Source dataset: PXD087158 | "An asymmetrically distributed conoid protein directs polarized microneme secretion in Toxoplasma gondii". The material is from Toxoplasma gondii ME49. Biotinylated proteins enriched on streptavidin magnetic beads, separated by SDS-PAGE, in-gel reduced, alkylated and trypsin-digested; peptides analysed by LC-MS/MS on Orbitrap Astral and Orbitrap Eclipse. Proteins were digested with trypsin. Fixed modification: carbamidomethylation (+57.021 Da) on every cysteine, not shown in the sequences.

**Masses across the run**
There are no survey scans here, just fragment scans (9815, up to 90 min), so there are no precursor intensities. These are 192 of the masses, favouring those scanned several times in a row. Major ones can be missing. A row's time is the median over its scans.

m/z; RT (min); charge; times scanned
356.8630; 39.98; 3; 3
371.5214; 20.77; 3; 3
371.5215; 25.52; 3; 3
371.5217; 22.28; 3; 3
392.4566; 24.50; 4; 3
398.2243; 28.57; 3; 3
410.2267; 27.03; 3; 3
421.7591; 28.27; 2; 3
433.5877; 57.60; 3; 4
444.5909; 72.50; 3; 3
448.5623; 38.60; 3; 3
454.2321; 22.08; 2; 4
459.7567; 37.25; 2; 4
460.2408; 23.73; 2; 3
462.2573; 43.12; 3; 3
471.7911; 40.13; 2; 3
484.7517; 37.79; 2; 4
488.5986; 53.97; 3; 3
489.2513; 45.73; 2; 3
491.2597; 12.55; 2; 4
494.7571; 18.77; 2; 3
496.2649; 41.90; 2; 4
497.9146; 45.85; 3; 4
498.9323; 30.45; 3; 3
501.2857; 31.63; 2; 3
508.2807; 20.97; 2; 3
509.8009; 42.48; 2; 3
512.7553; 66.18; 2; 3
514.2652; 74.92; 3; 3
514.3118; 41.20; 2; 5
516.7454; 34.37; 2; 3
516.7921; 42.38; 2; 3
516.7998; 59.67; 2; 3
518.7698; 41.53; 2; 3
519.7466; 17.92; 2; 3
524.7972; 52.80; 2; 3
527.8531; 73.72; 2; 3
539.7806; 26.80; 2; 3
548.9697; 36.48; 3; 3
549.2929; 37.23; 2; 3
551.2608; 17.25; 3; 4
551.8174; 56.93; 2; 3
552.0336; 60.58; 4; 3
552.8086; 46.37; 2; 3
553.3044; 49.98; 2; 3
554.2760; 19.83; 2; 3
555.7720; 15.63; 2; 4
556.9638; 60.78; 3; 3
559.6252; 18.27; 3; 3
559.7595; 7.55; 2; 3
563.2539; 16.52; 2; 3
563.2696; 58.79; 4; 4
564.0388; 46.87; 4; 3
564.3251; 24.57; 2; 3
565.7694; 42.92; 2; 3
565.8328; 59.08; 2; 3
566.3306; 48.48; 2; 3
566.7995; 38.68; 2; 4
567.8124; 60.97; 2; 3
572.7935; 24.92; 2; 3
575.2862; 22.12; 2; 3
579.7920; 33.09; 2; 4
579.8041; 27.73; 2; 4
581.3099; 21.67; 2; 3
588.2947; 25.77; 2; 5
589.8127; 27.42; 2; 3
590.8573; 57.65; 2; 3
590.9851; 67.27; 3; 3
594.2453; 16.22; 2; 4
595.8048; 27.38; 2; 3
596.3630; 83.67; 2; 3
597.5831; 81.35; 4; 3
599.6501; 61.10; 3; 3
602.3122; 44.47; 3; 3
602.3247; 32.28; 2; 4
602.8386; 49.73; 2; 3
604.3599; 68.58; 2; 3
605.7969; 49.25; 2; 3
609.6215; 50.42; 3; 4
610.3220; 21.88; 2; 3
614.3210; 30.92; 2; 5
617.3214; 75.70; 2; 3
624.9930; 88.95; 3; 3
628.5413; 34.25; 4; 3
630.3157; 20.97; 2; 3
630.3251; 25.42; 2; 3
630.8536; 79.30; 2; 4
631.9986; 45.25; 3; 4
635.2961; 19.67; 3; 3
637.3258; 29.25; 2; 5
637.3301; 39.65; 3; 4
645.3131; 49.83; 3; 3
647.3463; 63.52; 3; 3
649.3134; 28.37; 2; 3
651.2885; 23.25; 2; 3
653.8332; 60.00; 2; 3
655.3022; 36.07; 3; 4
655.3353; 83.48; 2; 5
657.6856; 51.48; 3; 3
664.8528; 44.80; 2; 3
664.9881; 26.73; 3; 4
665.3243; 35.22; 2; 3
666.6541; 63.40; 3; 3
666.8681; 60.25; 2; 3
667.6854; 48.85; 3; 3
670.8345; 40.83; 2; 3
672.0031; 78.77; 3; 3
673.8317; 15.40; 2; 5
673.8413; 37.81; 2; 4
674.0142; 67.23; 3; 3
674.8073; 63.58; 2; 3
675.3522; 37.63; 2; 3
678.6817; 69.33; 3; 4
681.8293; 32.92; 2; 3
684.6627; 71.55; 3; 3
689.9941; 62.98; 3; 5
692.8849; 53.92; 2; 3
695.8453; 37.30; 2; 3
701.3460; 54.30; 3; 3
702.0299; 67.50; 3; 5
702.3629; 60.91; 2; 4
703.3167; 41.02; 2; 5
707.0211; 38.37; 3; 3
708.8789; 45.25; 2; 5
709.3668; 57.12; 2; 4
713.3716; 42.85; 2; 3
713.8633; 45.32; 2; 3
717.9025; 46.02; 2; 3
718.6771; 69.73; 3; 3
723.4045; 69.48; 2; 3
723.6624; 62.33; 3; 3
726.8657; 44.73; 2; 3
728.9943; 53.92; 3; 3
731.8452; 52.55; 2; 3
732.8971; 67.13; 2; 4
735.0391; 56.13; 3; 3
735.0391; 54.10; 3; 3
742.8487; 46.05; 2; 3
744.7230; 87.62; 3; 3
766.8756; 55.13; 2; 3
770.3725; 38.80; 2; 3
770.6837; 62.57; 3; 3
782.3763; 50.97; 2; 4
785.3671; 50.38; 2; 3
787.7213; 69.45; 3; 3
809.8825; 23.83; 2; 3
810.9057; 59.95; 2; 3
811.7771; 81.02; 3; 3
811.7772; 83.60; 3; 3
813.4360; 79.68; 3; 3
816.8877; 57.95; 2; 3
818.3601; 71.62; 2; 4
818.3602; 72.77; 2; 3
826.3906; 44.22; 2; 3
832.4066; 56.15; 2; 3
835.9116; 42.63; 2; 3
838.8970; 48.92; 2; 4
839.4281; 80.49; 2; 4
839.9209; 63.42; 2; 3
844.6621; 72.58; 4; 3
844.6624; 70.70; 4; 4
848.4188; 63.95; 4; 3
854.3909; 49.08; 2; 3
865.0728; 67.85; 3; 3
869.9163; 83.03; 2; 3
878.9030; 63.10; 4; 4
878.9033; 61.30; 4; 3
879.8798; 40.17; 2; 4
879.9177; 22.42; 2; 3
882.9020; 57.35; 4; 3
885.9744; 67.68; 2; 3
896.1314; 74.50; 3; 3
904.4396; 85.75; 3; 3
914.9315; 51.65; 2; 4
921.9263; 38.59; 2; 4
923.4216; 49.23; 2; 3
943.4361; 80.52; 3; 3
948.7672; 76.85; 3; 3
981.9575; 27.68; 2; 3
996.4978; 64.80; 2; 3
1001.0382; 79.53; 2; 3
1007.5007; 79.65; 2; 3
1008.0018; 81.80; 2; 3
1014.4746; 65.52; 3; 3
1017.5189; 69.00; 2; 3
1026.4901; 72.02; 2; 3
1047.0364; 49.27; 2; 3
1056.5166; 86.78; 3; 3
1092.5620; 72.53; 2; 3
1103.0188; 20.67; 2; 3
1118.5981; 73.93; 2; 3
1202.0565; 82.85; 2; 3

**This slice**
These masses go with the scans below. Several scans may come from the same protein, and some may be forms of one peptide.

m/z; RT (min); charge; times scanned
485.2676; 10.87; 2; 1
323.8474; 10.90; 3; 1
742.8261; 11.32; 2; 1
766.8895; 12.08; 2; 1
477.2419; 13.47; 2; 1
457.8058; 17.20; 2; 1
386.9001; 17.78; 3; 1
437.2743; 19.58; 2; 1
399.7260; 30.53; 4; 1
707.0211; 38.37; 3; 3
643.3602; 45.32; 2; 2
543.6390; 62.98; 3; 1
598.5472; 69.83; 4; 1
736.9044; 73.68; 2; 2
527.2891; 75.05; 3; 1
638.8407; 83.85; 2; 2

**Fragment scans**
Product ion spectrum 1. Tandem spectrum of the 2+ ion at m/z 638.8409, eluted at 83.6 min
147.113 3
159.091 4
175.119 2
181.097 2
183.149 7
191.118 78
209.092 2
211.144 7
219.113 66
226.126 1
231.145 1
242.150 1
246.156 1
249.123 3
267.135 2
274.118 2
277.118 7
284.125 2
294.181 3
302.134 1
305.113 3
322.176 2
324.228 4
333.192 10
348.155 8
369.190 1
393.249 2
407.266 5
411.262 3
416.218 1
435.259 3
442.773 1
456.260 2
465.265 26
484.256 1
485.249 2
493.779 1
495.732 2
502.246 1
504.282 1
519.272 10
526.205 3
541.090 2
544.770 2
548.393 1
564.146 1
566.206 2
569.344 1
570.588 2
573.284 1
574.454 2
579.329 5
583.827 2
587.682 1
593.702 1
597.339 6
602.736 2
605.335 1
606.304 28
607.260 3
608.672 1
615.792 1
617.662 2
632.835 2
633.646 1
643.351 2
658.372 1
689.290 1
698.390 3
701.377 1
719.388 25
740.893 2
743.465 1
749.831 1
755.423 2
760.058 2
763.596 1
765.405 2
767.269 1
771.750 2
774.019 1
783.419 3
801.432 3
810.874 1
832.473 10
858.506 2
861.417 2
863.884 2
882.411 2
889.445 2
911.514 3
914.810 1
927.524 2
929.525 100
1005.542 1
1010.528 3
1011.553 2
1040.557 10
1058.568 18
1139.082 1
Identified fragments: y1 = 147.113, imm W = 159.091, internal PL-CO = 183.149, a2 = 191.118, internal PL = 211.144, b2 = 219.113, internal FE-CO = 249.123, internal SW = 274.118, internal FE = 277.118, internal PLL = 324.228, y2 = 333.192, b3 = 348.155, internal PLLS = 411.262, y7-H2O++ = 456.260, y7++ = 465.265, y3-NH3 = 502.246, y3 = 519.272, internal LSWW = 573.284, internal PLLSW = 597.339, y4 = 606.304, y5-H2O = 701.377, y5 = 719.388, internal PLLSWW = 783.419, y6 = 832.473, y7-H2O = 911.514, y7 = 929.525, y8-H2O = 1040.557, y8 = 1058.568
Best match: AFEPLLSWWK
Probability: 0.99
Source protein: Heat shock protein 90, putative (TGME49_244560, A0A125YHZ8)

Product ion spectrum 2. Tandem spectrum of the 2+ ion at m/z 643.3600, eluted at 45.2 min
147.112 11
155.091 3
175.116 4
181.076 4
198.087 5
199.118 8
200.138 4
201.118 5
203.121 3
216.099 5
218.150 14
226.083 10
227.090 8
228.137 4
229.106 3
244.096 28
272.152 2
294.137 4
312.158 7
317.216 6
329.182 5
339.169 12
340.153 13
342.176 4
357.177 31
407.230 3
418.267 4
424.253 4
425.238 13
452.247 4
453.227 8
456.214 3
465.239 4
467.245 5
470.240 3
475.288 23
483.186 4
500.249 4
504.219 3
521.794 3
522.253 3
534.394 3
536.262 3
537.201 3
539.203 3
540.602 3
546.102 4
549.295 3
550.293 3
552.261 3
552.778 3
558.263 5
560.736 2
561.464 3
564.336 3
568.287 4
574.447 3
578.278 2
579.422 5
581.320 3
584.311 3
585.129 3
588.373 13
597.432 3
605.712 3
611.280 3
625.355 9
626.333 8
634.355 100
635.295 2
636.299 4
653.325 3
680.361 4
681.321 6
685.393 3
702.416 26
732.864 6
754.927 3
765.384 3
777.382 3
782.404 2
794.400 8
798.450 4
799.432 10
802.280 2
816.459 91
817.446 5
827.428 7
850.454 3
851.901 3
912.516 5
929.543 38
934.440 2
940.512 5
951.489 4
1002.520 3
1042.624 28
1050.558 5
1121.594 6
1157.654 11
Identified fragments: y1 = 147.112, y2-H2O = 200.138, a2 = 216.099, y2 = 218.150, b2-H2O = 226.083, b2 = 244.096, y3 = 317.216, a3 = 329.182, b3-H2O = 339.169, b3-NH3 = 340.153, internal INN = 342.176, b3 = 357.177, y4 = 418.267, b4-H2O = 452.247, y5 = 475.288, y6 = 588.373, precursor-H2O++ = 634.355, b6-NH3 = 681.321, y7-NH3 = 685.393, y7 = 702.416, b7-NH3 = 794.400, y8-H2O = 798.450, y8-NH3 = 799.432, y8 = 816.459, y9-NH3 = 912.516, y9 = 929.543, b9-H2O = 951.489, y10 = 1042.624, b10-H2O = 1050.558, b11-H2O = 1121.594, y11 = 1157.654
Best match: QDLINNLGTVAK
Probability: 0.99
Source protein: Heat shock protein 90, putative (TGME49_244560, A0A125YHZ8)

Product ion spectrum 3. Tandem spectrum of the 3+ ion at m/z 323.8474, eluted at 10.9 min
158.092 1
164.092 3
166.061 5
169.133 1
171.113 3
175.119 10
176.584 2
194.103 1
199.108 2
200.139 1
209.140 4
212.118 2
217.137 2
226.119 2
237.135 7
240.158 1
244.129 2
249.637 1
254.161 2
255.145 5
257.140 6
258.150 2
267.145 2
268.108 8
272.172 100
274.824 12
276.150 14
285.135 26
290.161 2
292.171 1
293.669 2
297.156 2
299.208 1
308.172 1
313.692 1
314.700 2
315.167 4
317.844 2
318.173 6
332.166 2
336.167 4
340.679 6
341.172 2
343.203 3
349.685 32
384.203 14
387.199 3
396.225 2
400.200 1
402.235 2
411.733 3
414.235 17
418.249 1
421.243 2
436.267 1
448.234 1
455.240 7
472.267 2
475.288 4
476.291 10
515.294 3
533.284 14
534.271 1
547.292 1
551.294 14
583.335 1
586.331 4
Identified fragments: y1-NH3 = 158.092, internal VA = 171.113, y1 = 175.119, y3++ = 194.103, internal AK = 200.139, internal HV-CO = 209.140, internal HV = 237.135, internal KD = 244.129, y4-NH3++ = 249.637, y2-H2O = 254.161, y2-NH3 = 255.145, a2 = 257.140, y4++ = 258.150, y2 = 272.172, y7+++ = 274.824, b2 = 285.135, b5++ = 292.171, y5++ = 293.669, internal VAK = 299.208, internal HVA = 308.172, internal AKD = 315.167, precursor-H2O+++ = 317.844, precursor-NH3+++ = 318.173, b6-H2O++ = 340.679, b6-NH3++ = 341.172, y6++ = 343.203, b6++ = 349.685, b3 = 384.203, y3 = 387.199, y7++ = 411.733, internal VAKD = 414.235, internal HVAK = 436.267, b4 = 455.240, y4 = 515.294, b5 = 583.335, y5 = 586.331
Best match: FHVAKDPR
Probability: 0.99
Source protein: Heat shock protein 90, putative (TGME49_244560, A0A125YHZ8)

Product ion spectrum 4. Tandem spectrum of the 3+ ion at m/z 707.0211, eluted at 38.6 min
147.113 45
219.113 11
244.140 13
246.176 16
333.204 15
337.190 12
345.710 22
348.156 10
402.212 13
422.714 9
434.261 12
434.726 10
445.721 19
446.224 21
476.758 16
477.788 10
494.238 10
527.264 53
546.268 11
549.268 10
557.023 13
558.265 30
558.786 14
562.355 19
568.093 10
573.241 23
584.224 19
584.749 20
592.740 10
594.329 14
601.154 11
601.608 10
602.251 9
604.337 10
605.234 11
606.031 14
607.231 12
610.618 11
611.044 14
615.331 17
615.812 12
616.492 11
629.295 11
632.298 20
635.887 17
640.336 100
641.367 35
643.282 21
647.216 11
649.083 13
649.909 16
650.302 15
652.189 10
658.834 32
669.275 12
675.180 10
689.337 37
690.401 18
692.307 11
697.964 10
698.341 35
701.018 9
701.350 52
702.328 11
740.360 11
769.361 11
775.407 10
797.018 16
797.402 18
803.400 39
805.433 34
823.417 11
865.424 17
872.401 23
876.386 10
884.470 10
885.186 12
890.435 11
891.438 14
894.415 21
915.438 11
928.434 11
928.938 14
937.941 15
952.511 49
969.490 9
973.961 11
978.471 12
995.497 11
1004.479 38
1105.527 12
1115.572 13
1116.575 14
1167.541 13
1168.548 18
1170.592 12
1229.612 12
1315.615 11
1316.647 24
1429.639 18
Identified fragments: y1 = 147.113, y6++ = 345.710, y4 = 434.261, b8++ = 445.721, b8++ iso1 = 446.224, y8++ = 476.758, b5 = 527.264, b6 = 640.336, y11++ = 658.834, precursor-H2O+++ = 701.018, precursor-NH3+++ = 701.350, y12++ = 740.360, a7 = 775.407, b7 = 803.400, y7 = 805.433, b8 = 890.435, b16-H2O++ = 928.434, b16-H2O++ iso1 = 928.938, y16-NH3++ = 937.941, y8 = 952.511, b17-NH3++ = 978.471, b9 = 1004.479, y9 = 1115.572, y9 iso1 = 1116.575, b10 = 1167.541, b10 iso1 = 1168.548, y10 = 1229.612, y11 = 1316.647, b12 = 1429.639
Best match: RAPSDIYSNYFDKQTSVK
Probability: 0.99
Source protein: Heat shock protein 90, putative (TGME49_244560, A0A125YHZ8)

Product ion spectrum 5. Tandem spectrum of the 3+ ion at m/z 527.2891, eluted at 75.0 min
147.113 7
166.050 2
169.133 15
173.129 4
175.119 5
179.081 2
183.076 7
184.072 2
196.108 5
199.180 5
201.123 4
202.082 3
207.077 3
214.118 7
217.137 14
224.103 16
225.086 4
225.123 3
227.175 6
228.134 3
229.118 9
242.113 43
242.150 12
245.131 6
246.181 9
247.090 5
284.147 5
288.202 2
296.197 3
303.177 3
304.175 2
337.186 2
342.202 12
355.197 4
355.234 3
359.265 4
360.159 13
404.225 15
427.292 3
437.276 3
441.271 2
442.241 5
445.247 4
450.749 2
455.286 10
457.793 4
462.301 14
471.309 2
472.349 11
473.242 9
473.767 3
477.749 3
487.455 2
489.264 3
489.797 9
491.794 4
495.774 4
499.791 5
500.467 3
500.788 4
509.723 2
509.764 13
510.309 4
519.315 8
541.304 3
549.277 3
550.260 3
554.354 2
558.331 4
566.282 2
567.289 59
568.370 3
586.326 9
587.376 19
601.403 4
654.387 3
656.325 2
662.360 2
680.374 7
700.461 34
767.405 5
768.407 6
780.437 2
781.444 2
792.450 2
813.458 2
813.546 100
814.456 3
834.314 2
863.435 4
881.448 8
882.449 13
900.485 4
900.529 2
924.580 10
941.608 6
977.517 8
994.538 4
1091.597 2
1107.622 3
Identified fragments: y1 = 175.119, a2 = 217.137, b2 = 245.131, y4++ = 284.147, y2 = 303.177, internal DII = 342.202, b3 = 360.159, y3 = 404.225, a4 = 445.247, internal DIII = 455.286, b4 = 473.242, y4-H2O = 549.277, y4-NH3 = 550.260, a5 = 558.331, y4 = 567.289, b5 = 586.326, y5-H2O = 662.360, y5 = 680.374, y6 = 767.405, b7 = 813.458, y7-H2O = 863.435, y7 = 881.448, b8 = 900.485, y8-NH3 = 977.517, y8 = 994.538, y9 = 1107.622
Best match: LMDIIINSLYTQR
Probability: 0.99
Source protein: Heat shock protein 90, putative (TGME49_244560, A0A125YHZ8)

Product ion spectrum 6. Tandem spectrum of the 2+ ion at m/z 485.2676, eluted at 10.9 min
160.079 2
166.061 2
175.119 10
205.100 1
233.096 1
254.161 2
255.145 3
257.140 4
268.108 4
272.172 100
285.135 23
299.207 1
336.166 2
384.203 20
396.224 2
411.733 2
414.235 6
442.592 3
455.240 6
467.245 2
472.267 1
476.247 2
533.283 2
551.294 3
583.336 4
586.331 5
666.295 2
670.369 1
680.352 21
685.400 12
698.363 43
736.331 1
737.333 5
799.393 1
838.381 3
Same neutral mass as scan 3, in a different charge state and at about the same time. The peaks in common include scan 3's b2, b3, b4, b5, y1, y2, y5 and y7++.
Identified fragments: y1 = 175.119, y2-H2O = 254.161, y2-NH3 = 255.145, a2 = 257.140, y2 = 272.172, b2 = 285.135, internal VAK = 299.207, b3 = 384.203, y7++ = 411.733, internal VAKD = 414.235, b4 = 455.240, b5 = 583.336, y5 = 586.331, a6 = 670.369, b6-H2O = 680.352, y6 = 685.400, b6 = 698.363
Best match: FHVAKDPR
Probability: 0.99
Source protein: Heat shock protein 90, putative (TGME49_244560, A0A125YHZ8)

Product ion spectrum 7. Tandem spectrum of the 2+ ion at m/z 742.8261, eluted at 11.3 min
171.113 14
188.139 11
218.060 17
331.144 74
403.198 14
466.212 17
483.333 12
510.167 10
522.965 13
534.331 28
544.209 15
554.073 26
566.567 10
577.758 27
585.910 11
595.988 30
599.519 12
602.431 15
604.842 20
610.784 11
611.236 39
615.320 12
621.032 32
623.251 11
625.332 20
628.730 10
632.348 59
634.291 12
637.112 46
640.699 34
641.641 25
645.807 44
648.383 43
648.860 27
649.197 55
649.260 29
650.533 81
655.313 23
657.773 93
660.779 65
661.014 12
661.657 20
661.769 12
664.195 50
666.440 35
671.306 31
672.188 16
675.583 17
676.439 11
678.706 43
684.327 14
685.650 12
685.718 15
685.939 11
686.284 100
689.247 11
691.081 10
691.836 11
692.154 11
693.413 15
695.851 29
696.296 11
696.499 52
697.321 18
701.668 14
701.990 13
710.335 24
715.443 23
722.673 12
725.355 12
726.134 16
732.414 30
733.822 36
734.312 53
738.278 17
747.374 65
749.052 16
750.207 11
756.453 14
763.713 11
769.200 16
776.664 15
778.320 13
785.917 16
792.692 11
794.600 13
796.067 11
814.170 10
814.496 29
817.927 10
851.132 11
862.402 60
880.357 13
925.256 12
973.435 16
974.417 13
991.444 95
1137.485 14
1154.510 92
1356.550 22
Identified fragments: b2 = 171.113, b3 = 331.144, internal GCYE = 510.167, y9++ = 577.758, y5-NH3 = 615.320, b5 = 623.251, y5 = 632.348, y10-NH3++ = 649.260, y10++ = 657.773, y11++ = 686.284, precursor-H2O++ = 733.822, precursor-NH3++ = 734.312, b6 = 738.278, y6 = 747.374, y7 = 862.402, y8-H2O = 973.435, y8-NH3 = 974.417, y8 = 991.444, y9-NH3 = 1137.485, y9 = 1154.510
Best match: LGCYEDDTNRNK
Probability: 0.99
Source protein: Heat shock protein 90, putative (TGME49_244560, A0A125YHZ8)

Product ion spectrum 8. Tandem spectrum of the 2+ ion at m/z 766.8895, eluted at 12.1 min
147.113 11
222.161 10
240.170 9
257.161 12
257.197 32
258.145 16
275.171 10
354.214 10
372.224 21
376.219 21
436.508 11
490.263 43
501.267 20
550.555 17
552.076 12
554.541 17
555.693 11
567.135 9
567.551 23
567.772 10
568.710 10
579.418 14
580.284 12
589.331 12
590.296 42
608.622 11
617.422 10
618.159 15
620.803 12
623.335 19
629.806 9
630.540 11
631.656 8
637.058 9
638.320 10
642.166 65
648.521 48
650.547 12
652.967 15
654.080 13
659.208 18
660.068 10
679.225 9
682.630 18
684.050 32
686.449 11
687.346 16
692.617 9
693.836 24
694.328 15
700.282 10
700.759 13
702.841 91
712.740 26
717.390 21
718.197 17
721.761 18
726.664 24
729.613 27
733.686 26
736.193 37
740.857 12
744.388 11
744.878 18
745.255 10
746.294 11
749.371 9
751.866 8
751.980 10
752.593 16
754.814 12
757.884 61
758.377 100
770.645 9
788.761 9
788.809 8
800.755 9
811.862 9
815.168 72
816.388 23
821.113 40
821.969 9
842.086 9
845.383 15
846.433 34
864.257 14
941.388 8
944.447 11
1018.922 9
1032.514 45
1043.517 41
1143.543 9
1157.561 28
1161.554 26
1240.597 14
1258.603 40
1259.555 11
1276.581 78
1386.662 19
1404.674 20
Identified fragments: y1 = 147.113, b2-NH3 = 240.170, y2-H2O = 257.161, b2 = 257.197, y2-NH3 = 258.145, y2 = 275.171, b3-H2O = 354.214, b3 = 372.224, y3 = 376.219, y4 = 490.263, b4 = 501.267, y5 = 589.331, b10-H2O++ = 620.803, b10++ = 629.806, b5 = 687.346, b11++ = 693.836, y11-NH3++ = 694.328, y11++ = 702.841, y6 = 717.390, precursor-H2O++ = 757.884, precursor-NH3++ = 758.377, b6 = 816.388, y7 = 846.433, b7 = 944.447, y8 = 1032.514, b8 = 1043.517, y9-H2O = 1143.543, b9 = 1157.561, y9 = 1161.554, b10-H2O = 1240.597, b10 = 1258.603, y10-NH3 = 1259.555, y10 = 1276.581, b11 = 1386.662, y11 = 1404.674
Best match: KKDEWEQVNTQK
Probability: 0.99
Source protein: Heat shock protein 90, putative (TGME49_244560, A0A125YHZ8)

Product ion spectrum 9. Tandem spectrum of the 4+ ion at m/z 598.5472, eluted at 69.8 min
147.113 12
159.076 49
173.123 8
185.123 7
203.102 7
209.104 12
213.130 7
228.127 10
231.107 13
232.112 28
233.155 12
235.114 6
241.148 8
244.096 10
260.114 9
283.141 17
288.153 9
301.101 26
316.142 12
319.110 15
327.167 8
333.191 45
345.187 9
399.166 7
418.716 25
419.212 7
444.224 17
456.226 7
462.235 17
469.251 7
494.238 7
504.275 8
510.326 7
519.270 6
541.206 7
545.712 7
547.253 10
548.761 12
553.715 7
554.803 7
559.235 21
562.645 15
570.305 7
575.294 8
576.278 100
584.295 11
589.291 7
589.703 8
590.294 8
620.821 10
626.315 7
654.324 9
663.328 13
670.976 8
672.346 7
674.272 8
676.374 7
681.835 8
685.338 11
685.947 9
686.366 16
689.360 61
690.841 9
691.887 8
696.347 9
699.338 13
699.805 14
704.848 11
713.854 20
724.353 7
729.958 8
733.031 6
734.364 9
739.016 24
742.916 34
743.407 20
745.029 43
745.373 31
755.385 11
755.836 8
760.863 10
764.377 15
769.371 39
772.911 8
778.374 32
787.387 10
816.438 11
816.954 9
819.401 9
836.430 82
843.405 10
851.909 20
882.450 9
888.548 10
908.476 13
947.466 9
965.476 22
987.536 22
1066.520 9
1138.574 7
Identified fragments: y1 = 147.113, b2 = 159.076, b3-H2O = 301.101, b3 = 319.110, y2 = 333.191, y5++ = 345.187, y6++ = 418.716, y3-H2O = 444.224, y3 = 462.235, b10++ = 570.305, y4 = 576.278, y19++++ = 584.295, b12-H2O++ = 654.324, b12++ = 663.328, y5 = 689.360, b13-H2O++ = 704.848, b13++ = 713.854, y18+++ = 745.029, b7 = 769.371, b14++ = 778.374, y6-NH3 = 819.401, y6 = 836.430, b15-NH3++ = 843.405, b15++ = 851.909, b8 = 882.450, y7-H2O = 947.466, y7 = 965.476, y8 = 1066.520
Best match: GTCVTLHLKEDATEFLNEWK
Probability: 0.99
Source protein: Heat shock protein 90, putative (TGME49_244560, A0A125YHZ8)

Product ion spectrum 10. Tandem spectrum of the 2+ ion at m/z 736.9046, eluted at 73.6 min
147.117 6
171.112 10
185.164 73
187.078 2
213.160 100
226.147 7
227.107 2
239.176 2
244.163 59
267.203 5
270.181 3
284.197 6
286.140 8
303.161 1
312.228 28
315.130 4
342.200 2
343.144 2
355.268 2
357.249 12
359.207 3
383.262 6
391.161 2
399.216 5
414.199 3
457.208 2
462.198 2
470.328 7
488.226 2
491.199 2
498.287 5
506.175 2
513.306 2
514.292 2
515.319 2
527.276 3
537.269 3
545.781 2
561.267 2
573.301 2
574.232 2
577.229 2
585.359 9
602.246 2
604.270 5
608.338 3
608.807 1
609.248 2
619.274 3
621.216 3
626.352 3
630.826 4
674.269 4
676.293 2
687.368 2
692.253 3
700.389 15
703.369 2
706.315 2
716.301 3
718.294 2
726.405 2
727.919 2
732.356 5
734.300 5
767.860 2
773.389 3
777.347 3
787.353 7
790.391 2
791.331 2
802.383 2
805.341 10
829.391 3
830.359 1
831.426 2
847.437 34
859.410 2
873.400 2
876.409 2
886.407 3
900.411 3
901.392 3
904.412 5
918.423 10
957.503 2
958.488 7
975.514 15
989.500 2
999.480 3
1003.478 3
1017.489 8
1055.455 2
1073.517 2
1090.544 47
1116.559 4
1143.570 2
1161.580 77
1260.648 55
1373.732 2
Identified fragments: internal VA = 171.112, a2 = 185.164, b2 = 213.160, y2 = 244.163, internal LVA = 284.197, internal VAD = 286.140, b3 = 312.228, internal ADQ = 315.130, internal DLL = 342.200, a4 = 355.268, y3 = 357.249, b4 = 383.262, internal DQF = 391.161, internal VADQ = 414.199, internal ADQF = 462.198, y4 = 470.328, b5 = 498.287, y9++ = 545.781, y5 = 585.359, b6-H2O = 608.338, b6 = 626.352, y11++ = 630.826, y12++ = 687.368, y6 = 700.389, y8-H2O = 957.503, y8-NH3 = 958.488, y8 = 975.514, b9 = 1003.478, y9-NH3 = 1073.517, y9 = 1090.544, b10 = 1116.559, y10-H2O = 1143.570, y10 = 1161.580, y11 = 1260.648, y12 = 1373.732
Best match: VLVADQFDDLLPK
Probability: 0.99
Source protein: Heat shock protein 90, putative (TGME49_244560, A0A125YHZ8)

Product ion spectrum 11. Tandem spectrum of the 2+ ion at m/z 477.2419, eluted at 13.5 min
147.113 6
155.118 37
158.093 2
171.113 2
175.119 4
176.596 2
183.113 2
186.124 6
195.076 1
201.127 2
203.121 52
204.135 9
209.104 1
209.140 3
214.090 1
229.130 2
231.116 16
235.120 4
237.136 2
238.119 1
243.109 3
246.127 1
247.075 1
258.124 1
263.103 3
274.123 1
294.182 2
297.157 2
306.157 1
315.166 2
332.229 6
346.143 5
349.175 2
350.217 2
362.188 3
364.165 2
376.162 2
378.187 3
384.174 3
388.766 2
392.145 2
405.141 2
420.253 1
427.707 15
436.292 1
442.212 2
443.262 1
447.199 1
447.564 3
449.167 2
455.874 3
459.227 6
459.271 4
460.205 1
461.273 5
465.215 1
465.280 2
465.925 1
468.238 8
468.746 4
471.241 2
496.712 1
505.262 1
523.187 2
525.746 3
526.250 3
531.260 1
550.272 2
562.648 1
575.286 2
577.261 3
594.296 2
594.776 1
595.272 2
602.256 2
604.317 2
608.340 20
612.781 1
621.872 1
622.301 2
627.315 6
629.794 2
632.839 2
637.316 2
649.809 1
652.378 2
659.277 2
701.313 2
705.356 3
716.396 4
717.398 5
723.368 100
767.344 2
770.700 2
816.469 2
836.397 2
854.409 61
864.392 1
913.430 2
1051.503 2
Identified fragments: y1 = 147.113, internal GK = 186.124, a2 = 203.121, b2 = 231.116, internal MD = 247.075, internal DF = 263.103, internal EGK-H2O = 297.157, internal EGK = 315.166, y3 = 332.229, b3 = 346.143, y6++ = 362.188, internal DFE = 392.145, y7++ = 427.707, y4-H2O = 443.262, internal DFEG = 449.167, y4 = 461.273, precursor-H2O++ = 468.238, internal MDFE = 523.187, y5 = 608.340, y6-H2O = 705.356, y6 = 723.368, y7-H2O = 836.397, y7 = 854.409
Best match: VMDFEGKK
Probability: 0.95
Source protein: Heat shock protein 90, putative (TGME49_244560, A0A125YHZ8)

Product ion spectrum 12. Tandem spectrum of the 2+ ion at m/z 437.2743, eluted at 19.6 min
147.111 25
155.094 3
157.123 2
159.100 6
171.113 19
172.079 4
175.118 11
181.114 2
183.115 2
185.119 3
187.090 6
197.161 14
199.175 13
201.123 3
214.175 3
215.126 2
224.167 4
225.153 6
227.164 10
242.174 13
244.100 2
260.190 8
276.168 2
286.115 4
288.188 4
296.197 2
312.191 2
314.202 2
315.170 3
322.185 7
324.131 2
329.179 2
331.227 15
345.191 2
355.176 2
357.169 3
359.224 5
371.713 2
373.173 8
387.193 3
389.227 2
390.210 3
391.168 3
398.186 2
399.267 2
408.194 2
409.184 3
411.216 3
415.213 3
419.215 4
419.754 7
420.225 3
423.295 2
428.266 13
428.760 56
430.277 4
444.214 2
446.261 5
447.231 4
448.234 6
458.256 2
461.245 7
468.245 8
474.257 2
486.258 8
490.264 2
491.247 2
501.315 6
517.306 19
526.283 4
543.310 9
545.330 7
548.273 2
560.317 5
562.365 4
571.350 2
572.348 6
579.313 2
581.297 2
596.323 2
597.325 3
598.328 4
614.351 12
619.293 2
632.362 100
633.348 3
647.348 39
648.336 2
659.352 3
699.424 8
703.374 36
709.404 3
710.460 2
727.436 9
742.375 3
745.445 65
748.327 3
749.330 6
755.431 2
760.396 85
Identified fragments: y1 = 147.111, b3-NH3 = 312.191, internal SVDA = 373.173, precursor-H2O++ = 428.266, precursor-NH3++ = 428.760, y4 = 446.261, b5-NH3 = 526.283, b5 = 543.310, y5 = 545.330, b6-NH3 = 597.325, b6 = 614.351, y6 = 632.362, b7 = 727.436, y7 = 745.445
Best match: KLSVDALK
Probability: 0.99
Source protein: Heat shock protein 90, putative (TGME49_244560, A0A125YHZ8)

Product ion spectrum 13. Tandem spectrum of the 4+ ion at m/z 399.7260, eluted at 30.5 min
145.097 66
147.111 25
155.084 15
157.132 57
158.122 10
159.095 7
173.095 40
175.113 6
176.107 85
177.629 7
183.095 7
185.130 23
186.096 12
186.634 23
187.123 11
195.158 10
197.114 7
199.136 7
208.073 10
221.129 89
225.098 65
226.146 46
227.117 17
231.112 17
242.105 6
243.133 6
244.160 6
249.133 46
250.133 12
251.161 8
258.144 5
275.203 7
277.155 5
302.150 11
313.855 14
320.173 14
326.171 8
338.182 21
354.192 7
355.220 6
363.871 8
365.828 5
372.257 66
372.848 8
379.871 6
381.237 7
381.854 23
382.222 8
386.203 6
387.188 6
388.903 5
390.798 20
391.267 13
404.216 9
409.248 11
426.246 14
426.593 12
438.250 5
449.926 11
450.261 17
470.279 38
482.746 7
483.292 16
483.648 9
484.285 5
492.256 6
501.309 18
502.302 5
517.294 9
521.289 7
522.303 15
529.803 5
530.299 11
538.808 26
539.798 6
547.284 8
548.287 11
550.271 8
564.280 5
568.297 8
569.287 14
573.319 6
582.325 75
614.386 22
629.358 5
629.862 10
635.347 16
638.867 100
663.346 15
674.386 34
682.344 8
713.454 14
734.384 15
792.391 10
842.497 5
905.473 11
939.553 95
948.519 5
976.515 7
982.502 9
Identified fragments: y1 = 147.111, internal AL-CO = 157.132, internal AL = 185.130, y3++ = 186.634, a2 = 221.129, internal SH = 225.098, b2-H2O = 231.112, internal LE = 243.133, y2 = 275.203, b3-H2O = 302.150, y8+++ = 313.855, internal LSH-H2O = 320.173, internal PEV = 326.171, internal LSH = 338.182, y3 = 372.257, y11+++ = 426.246, y12+++ = 449.926, y12+++ iso1 = 450.261, y8++ = 470.279, b9-H2O++ = 482.746, y4-H2O = 483.292, y4 = 501.309, y9-H2O++ = 529.803, y9-NH3++ = 530.299, y9++ = 538.808, internal PEVLE = 568.297, y10-H2O++ = 573.319, y10++ = 582.325, y5 = 614.386, y11-H2O++ = 629.862, y11++ = 638.867, y12++ = 674.386, y6 = 713.454, y7 = 842.497, y8 = 939.553, b9 = 982.502
Best match: FTALSHPEVLEPKK
Probability: 0.99
Source protein: Heat shock protein 90, putative (TGME49_244560, A0A125YHZ8)

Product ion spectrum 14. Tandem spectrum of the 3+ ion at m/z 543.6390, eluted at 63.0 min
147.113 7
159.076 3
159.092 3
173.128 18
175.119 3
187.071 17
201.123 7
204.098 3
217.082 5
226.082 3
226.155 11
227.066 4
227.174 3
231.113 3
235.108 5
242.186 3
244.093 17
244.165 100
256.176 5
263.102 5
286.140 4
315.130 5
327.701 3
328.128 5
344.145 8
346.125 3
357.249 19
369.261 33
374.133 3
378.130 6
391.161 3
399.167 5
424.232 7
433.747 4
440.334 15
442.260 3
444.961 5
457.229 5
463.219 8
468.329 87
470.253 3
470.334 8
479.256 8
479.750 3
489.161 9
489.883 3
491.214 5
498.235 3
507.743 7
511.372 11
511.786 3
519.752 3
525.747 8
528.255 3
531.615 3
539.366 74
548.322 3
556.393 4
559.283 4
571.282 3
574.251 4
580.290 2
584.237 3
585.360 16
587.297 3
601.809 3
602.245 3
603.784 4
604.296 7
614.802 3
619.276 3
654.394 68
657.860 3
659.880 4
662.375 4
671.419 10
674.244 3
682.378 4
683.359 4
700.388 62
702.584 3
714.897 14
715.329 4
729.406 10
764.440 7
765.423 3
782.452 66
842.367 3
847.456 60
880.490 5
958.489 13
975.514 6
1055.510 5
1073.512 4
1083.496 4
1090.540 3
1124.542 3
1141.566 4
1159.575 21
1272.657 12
Against scan 10, the neutral mass is about 156.10 Da heavier. The peaks in common include scan 10's y2, y3, y4, y5, y6, y8 and y9. Shifted by that mass: scan 10's b2 to 369.261 (b3 here), b3 to 468.329 (b4 here), b4 to 539.366 (b5 here), b5 to 654.394 (b6 here), b6 to 782.452 (b7 here).
Identified fragments: y1 = 147.113, internal AD-CO = 159.076, internal AD = 187.071, b4-NH3++ = 226.155, internal LL = 227.174, internal FD-CO = 235.108, internal DQ = 244.093, y2 = 244.165, b2 = 256.176, internal FD = 263.102, internal VAD = 286.140, internal ADQ = 315.130, b6++ = 327.701, internal DDL = 344.145, y3 = 357.249, b3 = 369.261, internal FDD = 378.130, internal DQF = 391.161, y7++ = 424.232, a4 = 440.334, internal DDLL = 457.229, b4 = 468.329, y4 = 470.334, y8-H2O++ = 479.256, y8-NH3++ = 479.750, internal FDDL = 491.214, a5 = 511.372, b5 = 539.366, b10-H2O++ = 571.282, b10++ = 580.290, y5 = 585.360, b6 = 654.394, y6-H2O = 682.378, y6-NH3 = 683.359, y6 = 700.388, b7-H2O = 764.440, b7-NH3 = 765.423, b7 = 782.452, y7 = 847.456, y8-NH3 = 958.489, y8 = 975.514, y9-NH3 = 1073.512, y9 = 1090.540, b10-H2O = 1141.566, b10 = 1159.575, b11 = 1272.657
Best match: RVLVADQFDDLLPK
Probability: 0.99
Source protein: Heat shock protein 90, putative (TGME49_244560, A0A125YHZ8)

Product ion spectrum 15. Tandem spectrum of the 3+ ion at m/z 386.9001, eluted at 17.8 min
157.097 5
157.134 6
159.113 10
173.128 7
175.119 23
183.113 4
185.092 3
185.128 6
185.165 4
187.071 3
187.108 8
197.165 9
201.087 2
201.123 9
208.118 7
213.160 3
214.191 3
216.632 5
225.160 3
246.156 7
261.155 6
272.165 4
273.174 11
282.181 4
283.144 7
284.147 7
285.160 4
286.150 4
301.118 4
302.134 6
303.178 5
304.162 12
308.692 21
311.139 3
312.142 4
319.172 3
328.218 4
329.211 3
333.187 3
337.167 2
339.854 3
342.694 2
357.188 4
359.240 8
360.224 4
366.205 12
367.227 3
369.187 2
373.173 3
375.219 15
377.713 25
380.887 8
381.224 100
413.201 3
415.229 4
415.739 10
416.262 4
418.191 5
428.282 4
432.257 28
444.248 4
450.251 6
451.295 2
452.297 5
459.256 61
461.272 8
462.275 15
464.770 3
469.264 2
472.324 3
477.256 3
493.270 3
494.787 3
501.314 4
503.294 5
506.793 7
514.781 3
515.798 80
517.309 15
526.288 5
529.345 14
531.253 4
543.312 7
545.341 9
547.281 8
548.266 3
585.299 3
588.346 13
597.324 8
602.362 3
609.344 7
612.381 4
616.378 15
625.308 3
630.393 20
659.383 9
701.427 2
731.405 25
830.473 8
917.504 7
Relative to scan 12, this peptide measures about 285.14 Da heavier. Shared peaks include that scan's b5. Shifted by that mass: scan 12's y1 to 432.257 (y3 here), y4 to 731.405 (y6 here), y5 to 830.473 (y7 here), y6 to 917.504 (y8 here).
Identified fragments: internal AL-CO = 157.134, internal SV-CO = 159.113, internal LS-CO = 173.128, y1 = 175.119, internal LS-H2O = 183.113, internal AL = 185.128, internal DA = 187.071, internal SV = 187.108, internal LS = 201.123, y3-NH3++ = 208.118, a2 = 214.191, y3++ = 216.632, b2-NH3 = 225.160, y4++ = 273.174, y2-H2O = 286.150, internal SVD = 302.134, y2 = 304.162, y5++ = 308.692, y6++ = 366.205, internal SVDA = 373.173, precursor-NH3+++ = 381.224, y3-NH3 = 415.229, y7++ = 415.739, b4 = 428.282, y3 = 432.257, y8-H2O++ = 450.251, y8++ = 459.256, y9-H2O++ = 506.793, y9++ = 515.798, b5-NH3 = 526.288, b5 = 543.312, y4 = 545.341, b6-NH3 = 597.324, y5 = 616.378, y6 = 731.405, y7 = 830.473, y8 = 917.504
Best match: KLSVDALKER
Probability: 0.99
Source protein: Heat shock protein 90, putative (TGME49_244560, A0A125YHZ8)

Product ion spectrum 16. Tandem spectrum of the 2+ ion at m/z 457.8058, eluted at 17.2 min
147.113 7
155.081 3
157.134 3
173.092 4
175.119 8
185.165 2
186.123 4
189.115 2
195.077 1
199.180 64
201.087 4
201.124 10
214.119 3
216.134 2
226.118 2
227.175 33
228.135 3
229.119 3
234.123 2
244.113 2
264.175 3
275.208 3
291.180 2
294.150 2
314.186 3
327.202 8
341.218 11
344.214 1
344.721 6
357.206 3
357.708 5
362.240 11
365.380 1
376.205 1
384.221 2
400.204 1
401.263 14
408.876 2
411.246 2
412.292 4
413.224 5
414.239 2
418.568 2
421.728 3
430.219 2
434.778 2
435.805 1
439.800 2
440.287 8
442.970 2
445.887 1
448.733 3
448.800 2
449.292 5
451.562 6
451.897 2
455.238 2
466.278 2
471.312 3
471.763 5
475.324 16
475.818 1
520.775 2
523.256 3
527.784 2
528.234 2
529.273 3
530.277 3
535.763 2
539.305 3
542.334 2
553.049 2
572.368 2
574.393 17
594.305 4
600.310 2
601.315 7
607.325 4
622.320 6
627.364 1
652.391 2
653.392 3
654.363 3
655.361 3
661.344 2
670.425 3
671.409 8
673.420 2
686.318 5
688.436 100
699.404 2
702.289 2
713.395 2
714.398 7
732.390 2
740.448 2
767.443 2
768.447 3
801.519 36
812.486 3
Identified fragments: y1 = 147.113, internal NV-CO = 186.123, a2 = 199.180, internal IS = 201.124, internal NV = 214.119, internal SK = 216.134, b2 = 227.175, internal LN = 228.135, y2 = 275.208, internal LNV = 327.202, b3 = 341.218, y6++ = 344.721, y3 = 362.240, y7++ = 401.263, a4 = 412.292, b4 = 440.287, precursor-H2O++ = 448.800, precursor-NH3++ = 449.292, y4 = 475.324, y5 = 574.393, y6-H2O = 670.425, y6-NH3 = 671.409, y6 = 688.436, y7 = 801.519
Best match: ILNVISKK
Probability: 0.99
Source protein: Heat shock protein 90, putative (TGME49_244560, A0A125YHZ8)

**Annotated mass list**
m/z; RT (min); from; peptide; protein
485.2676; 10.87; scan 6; FHVAKDPR; Heat shock protein 90, putative (A0A125YHZ8)
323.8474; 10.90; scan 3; FHVAKDPR; Heat shock protein 90, putative (A0A125YHZ8)
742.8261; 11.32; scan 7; LGCYEDDTNRNK; Heat shock protein 90, putative (A0A125YHZ8)
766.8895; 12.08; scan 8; KKDEWEQVNTQK; Heat shock protein 90, putative (A0A125YHZ8)
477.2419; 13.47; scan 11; VMDFEGKK; Heat shock protein 90, putative (A0A125YHZ8)
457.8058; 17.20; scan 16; ILNVISKK; Heat shock protein 90, putative (A0A125YHZ8)
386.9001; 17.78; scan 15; KLSVDALKER; Heat shock protein 90, putative (A0A125YHZ8)
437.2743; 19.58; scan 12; KLSVDALK; Heat shock protein 90, putative (A0A125YHZ8)
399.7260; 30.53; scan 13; FTALSHPEVLEPKK; Heat shock protein 90, putative (A0A125YHZ8)
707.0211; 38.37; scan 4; RAPSDIYSNYFDKQTSVK; Heat shock protein 90, putative (A0A125YHZ8)
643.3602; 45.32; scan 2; QDLINNLGTVAK; Heat shock protein 90, putative (A0A125YHZ8)
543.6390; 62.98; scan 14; RVLVADQFDDLLPK; Heat shock protein 90, putative (A0A125YHZ8)
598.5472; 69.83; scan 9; GTCVTLHLKEDATEFLNEWK; Heat shock protein 90, putative (A0A125YHZ8)
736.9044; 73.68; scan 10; VLVADQFDDLLPK; Heat shock protein 90, putative (A0A125YHZ8)
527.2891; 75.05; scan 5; LMDIIINSLYTQR; Heat shock protein 90, putative (A0A125YHZ8)
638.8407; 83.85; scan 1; AFEPLLSWWK; Heat shock protein 90, putative (A0A125YHZ8)

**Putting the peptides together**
- Scans 1, 2, 3, 4, 5, 6, 7, 8, 9, 10, 11, 12, 13, 14, 15 and 16: 15 peptides of Heat shock protein 90, putative (TGME49_244560, A0A125YHZ8). These scans cover residues 97-109, 129-142, 169-180, 238-245, 252-271, 346-357, 409-426, 431-444, 472-479, 490-499, 541-552, 628-635 and 662-671 of its 847 residues.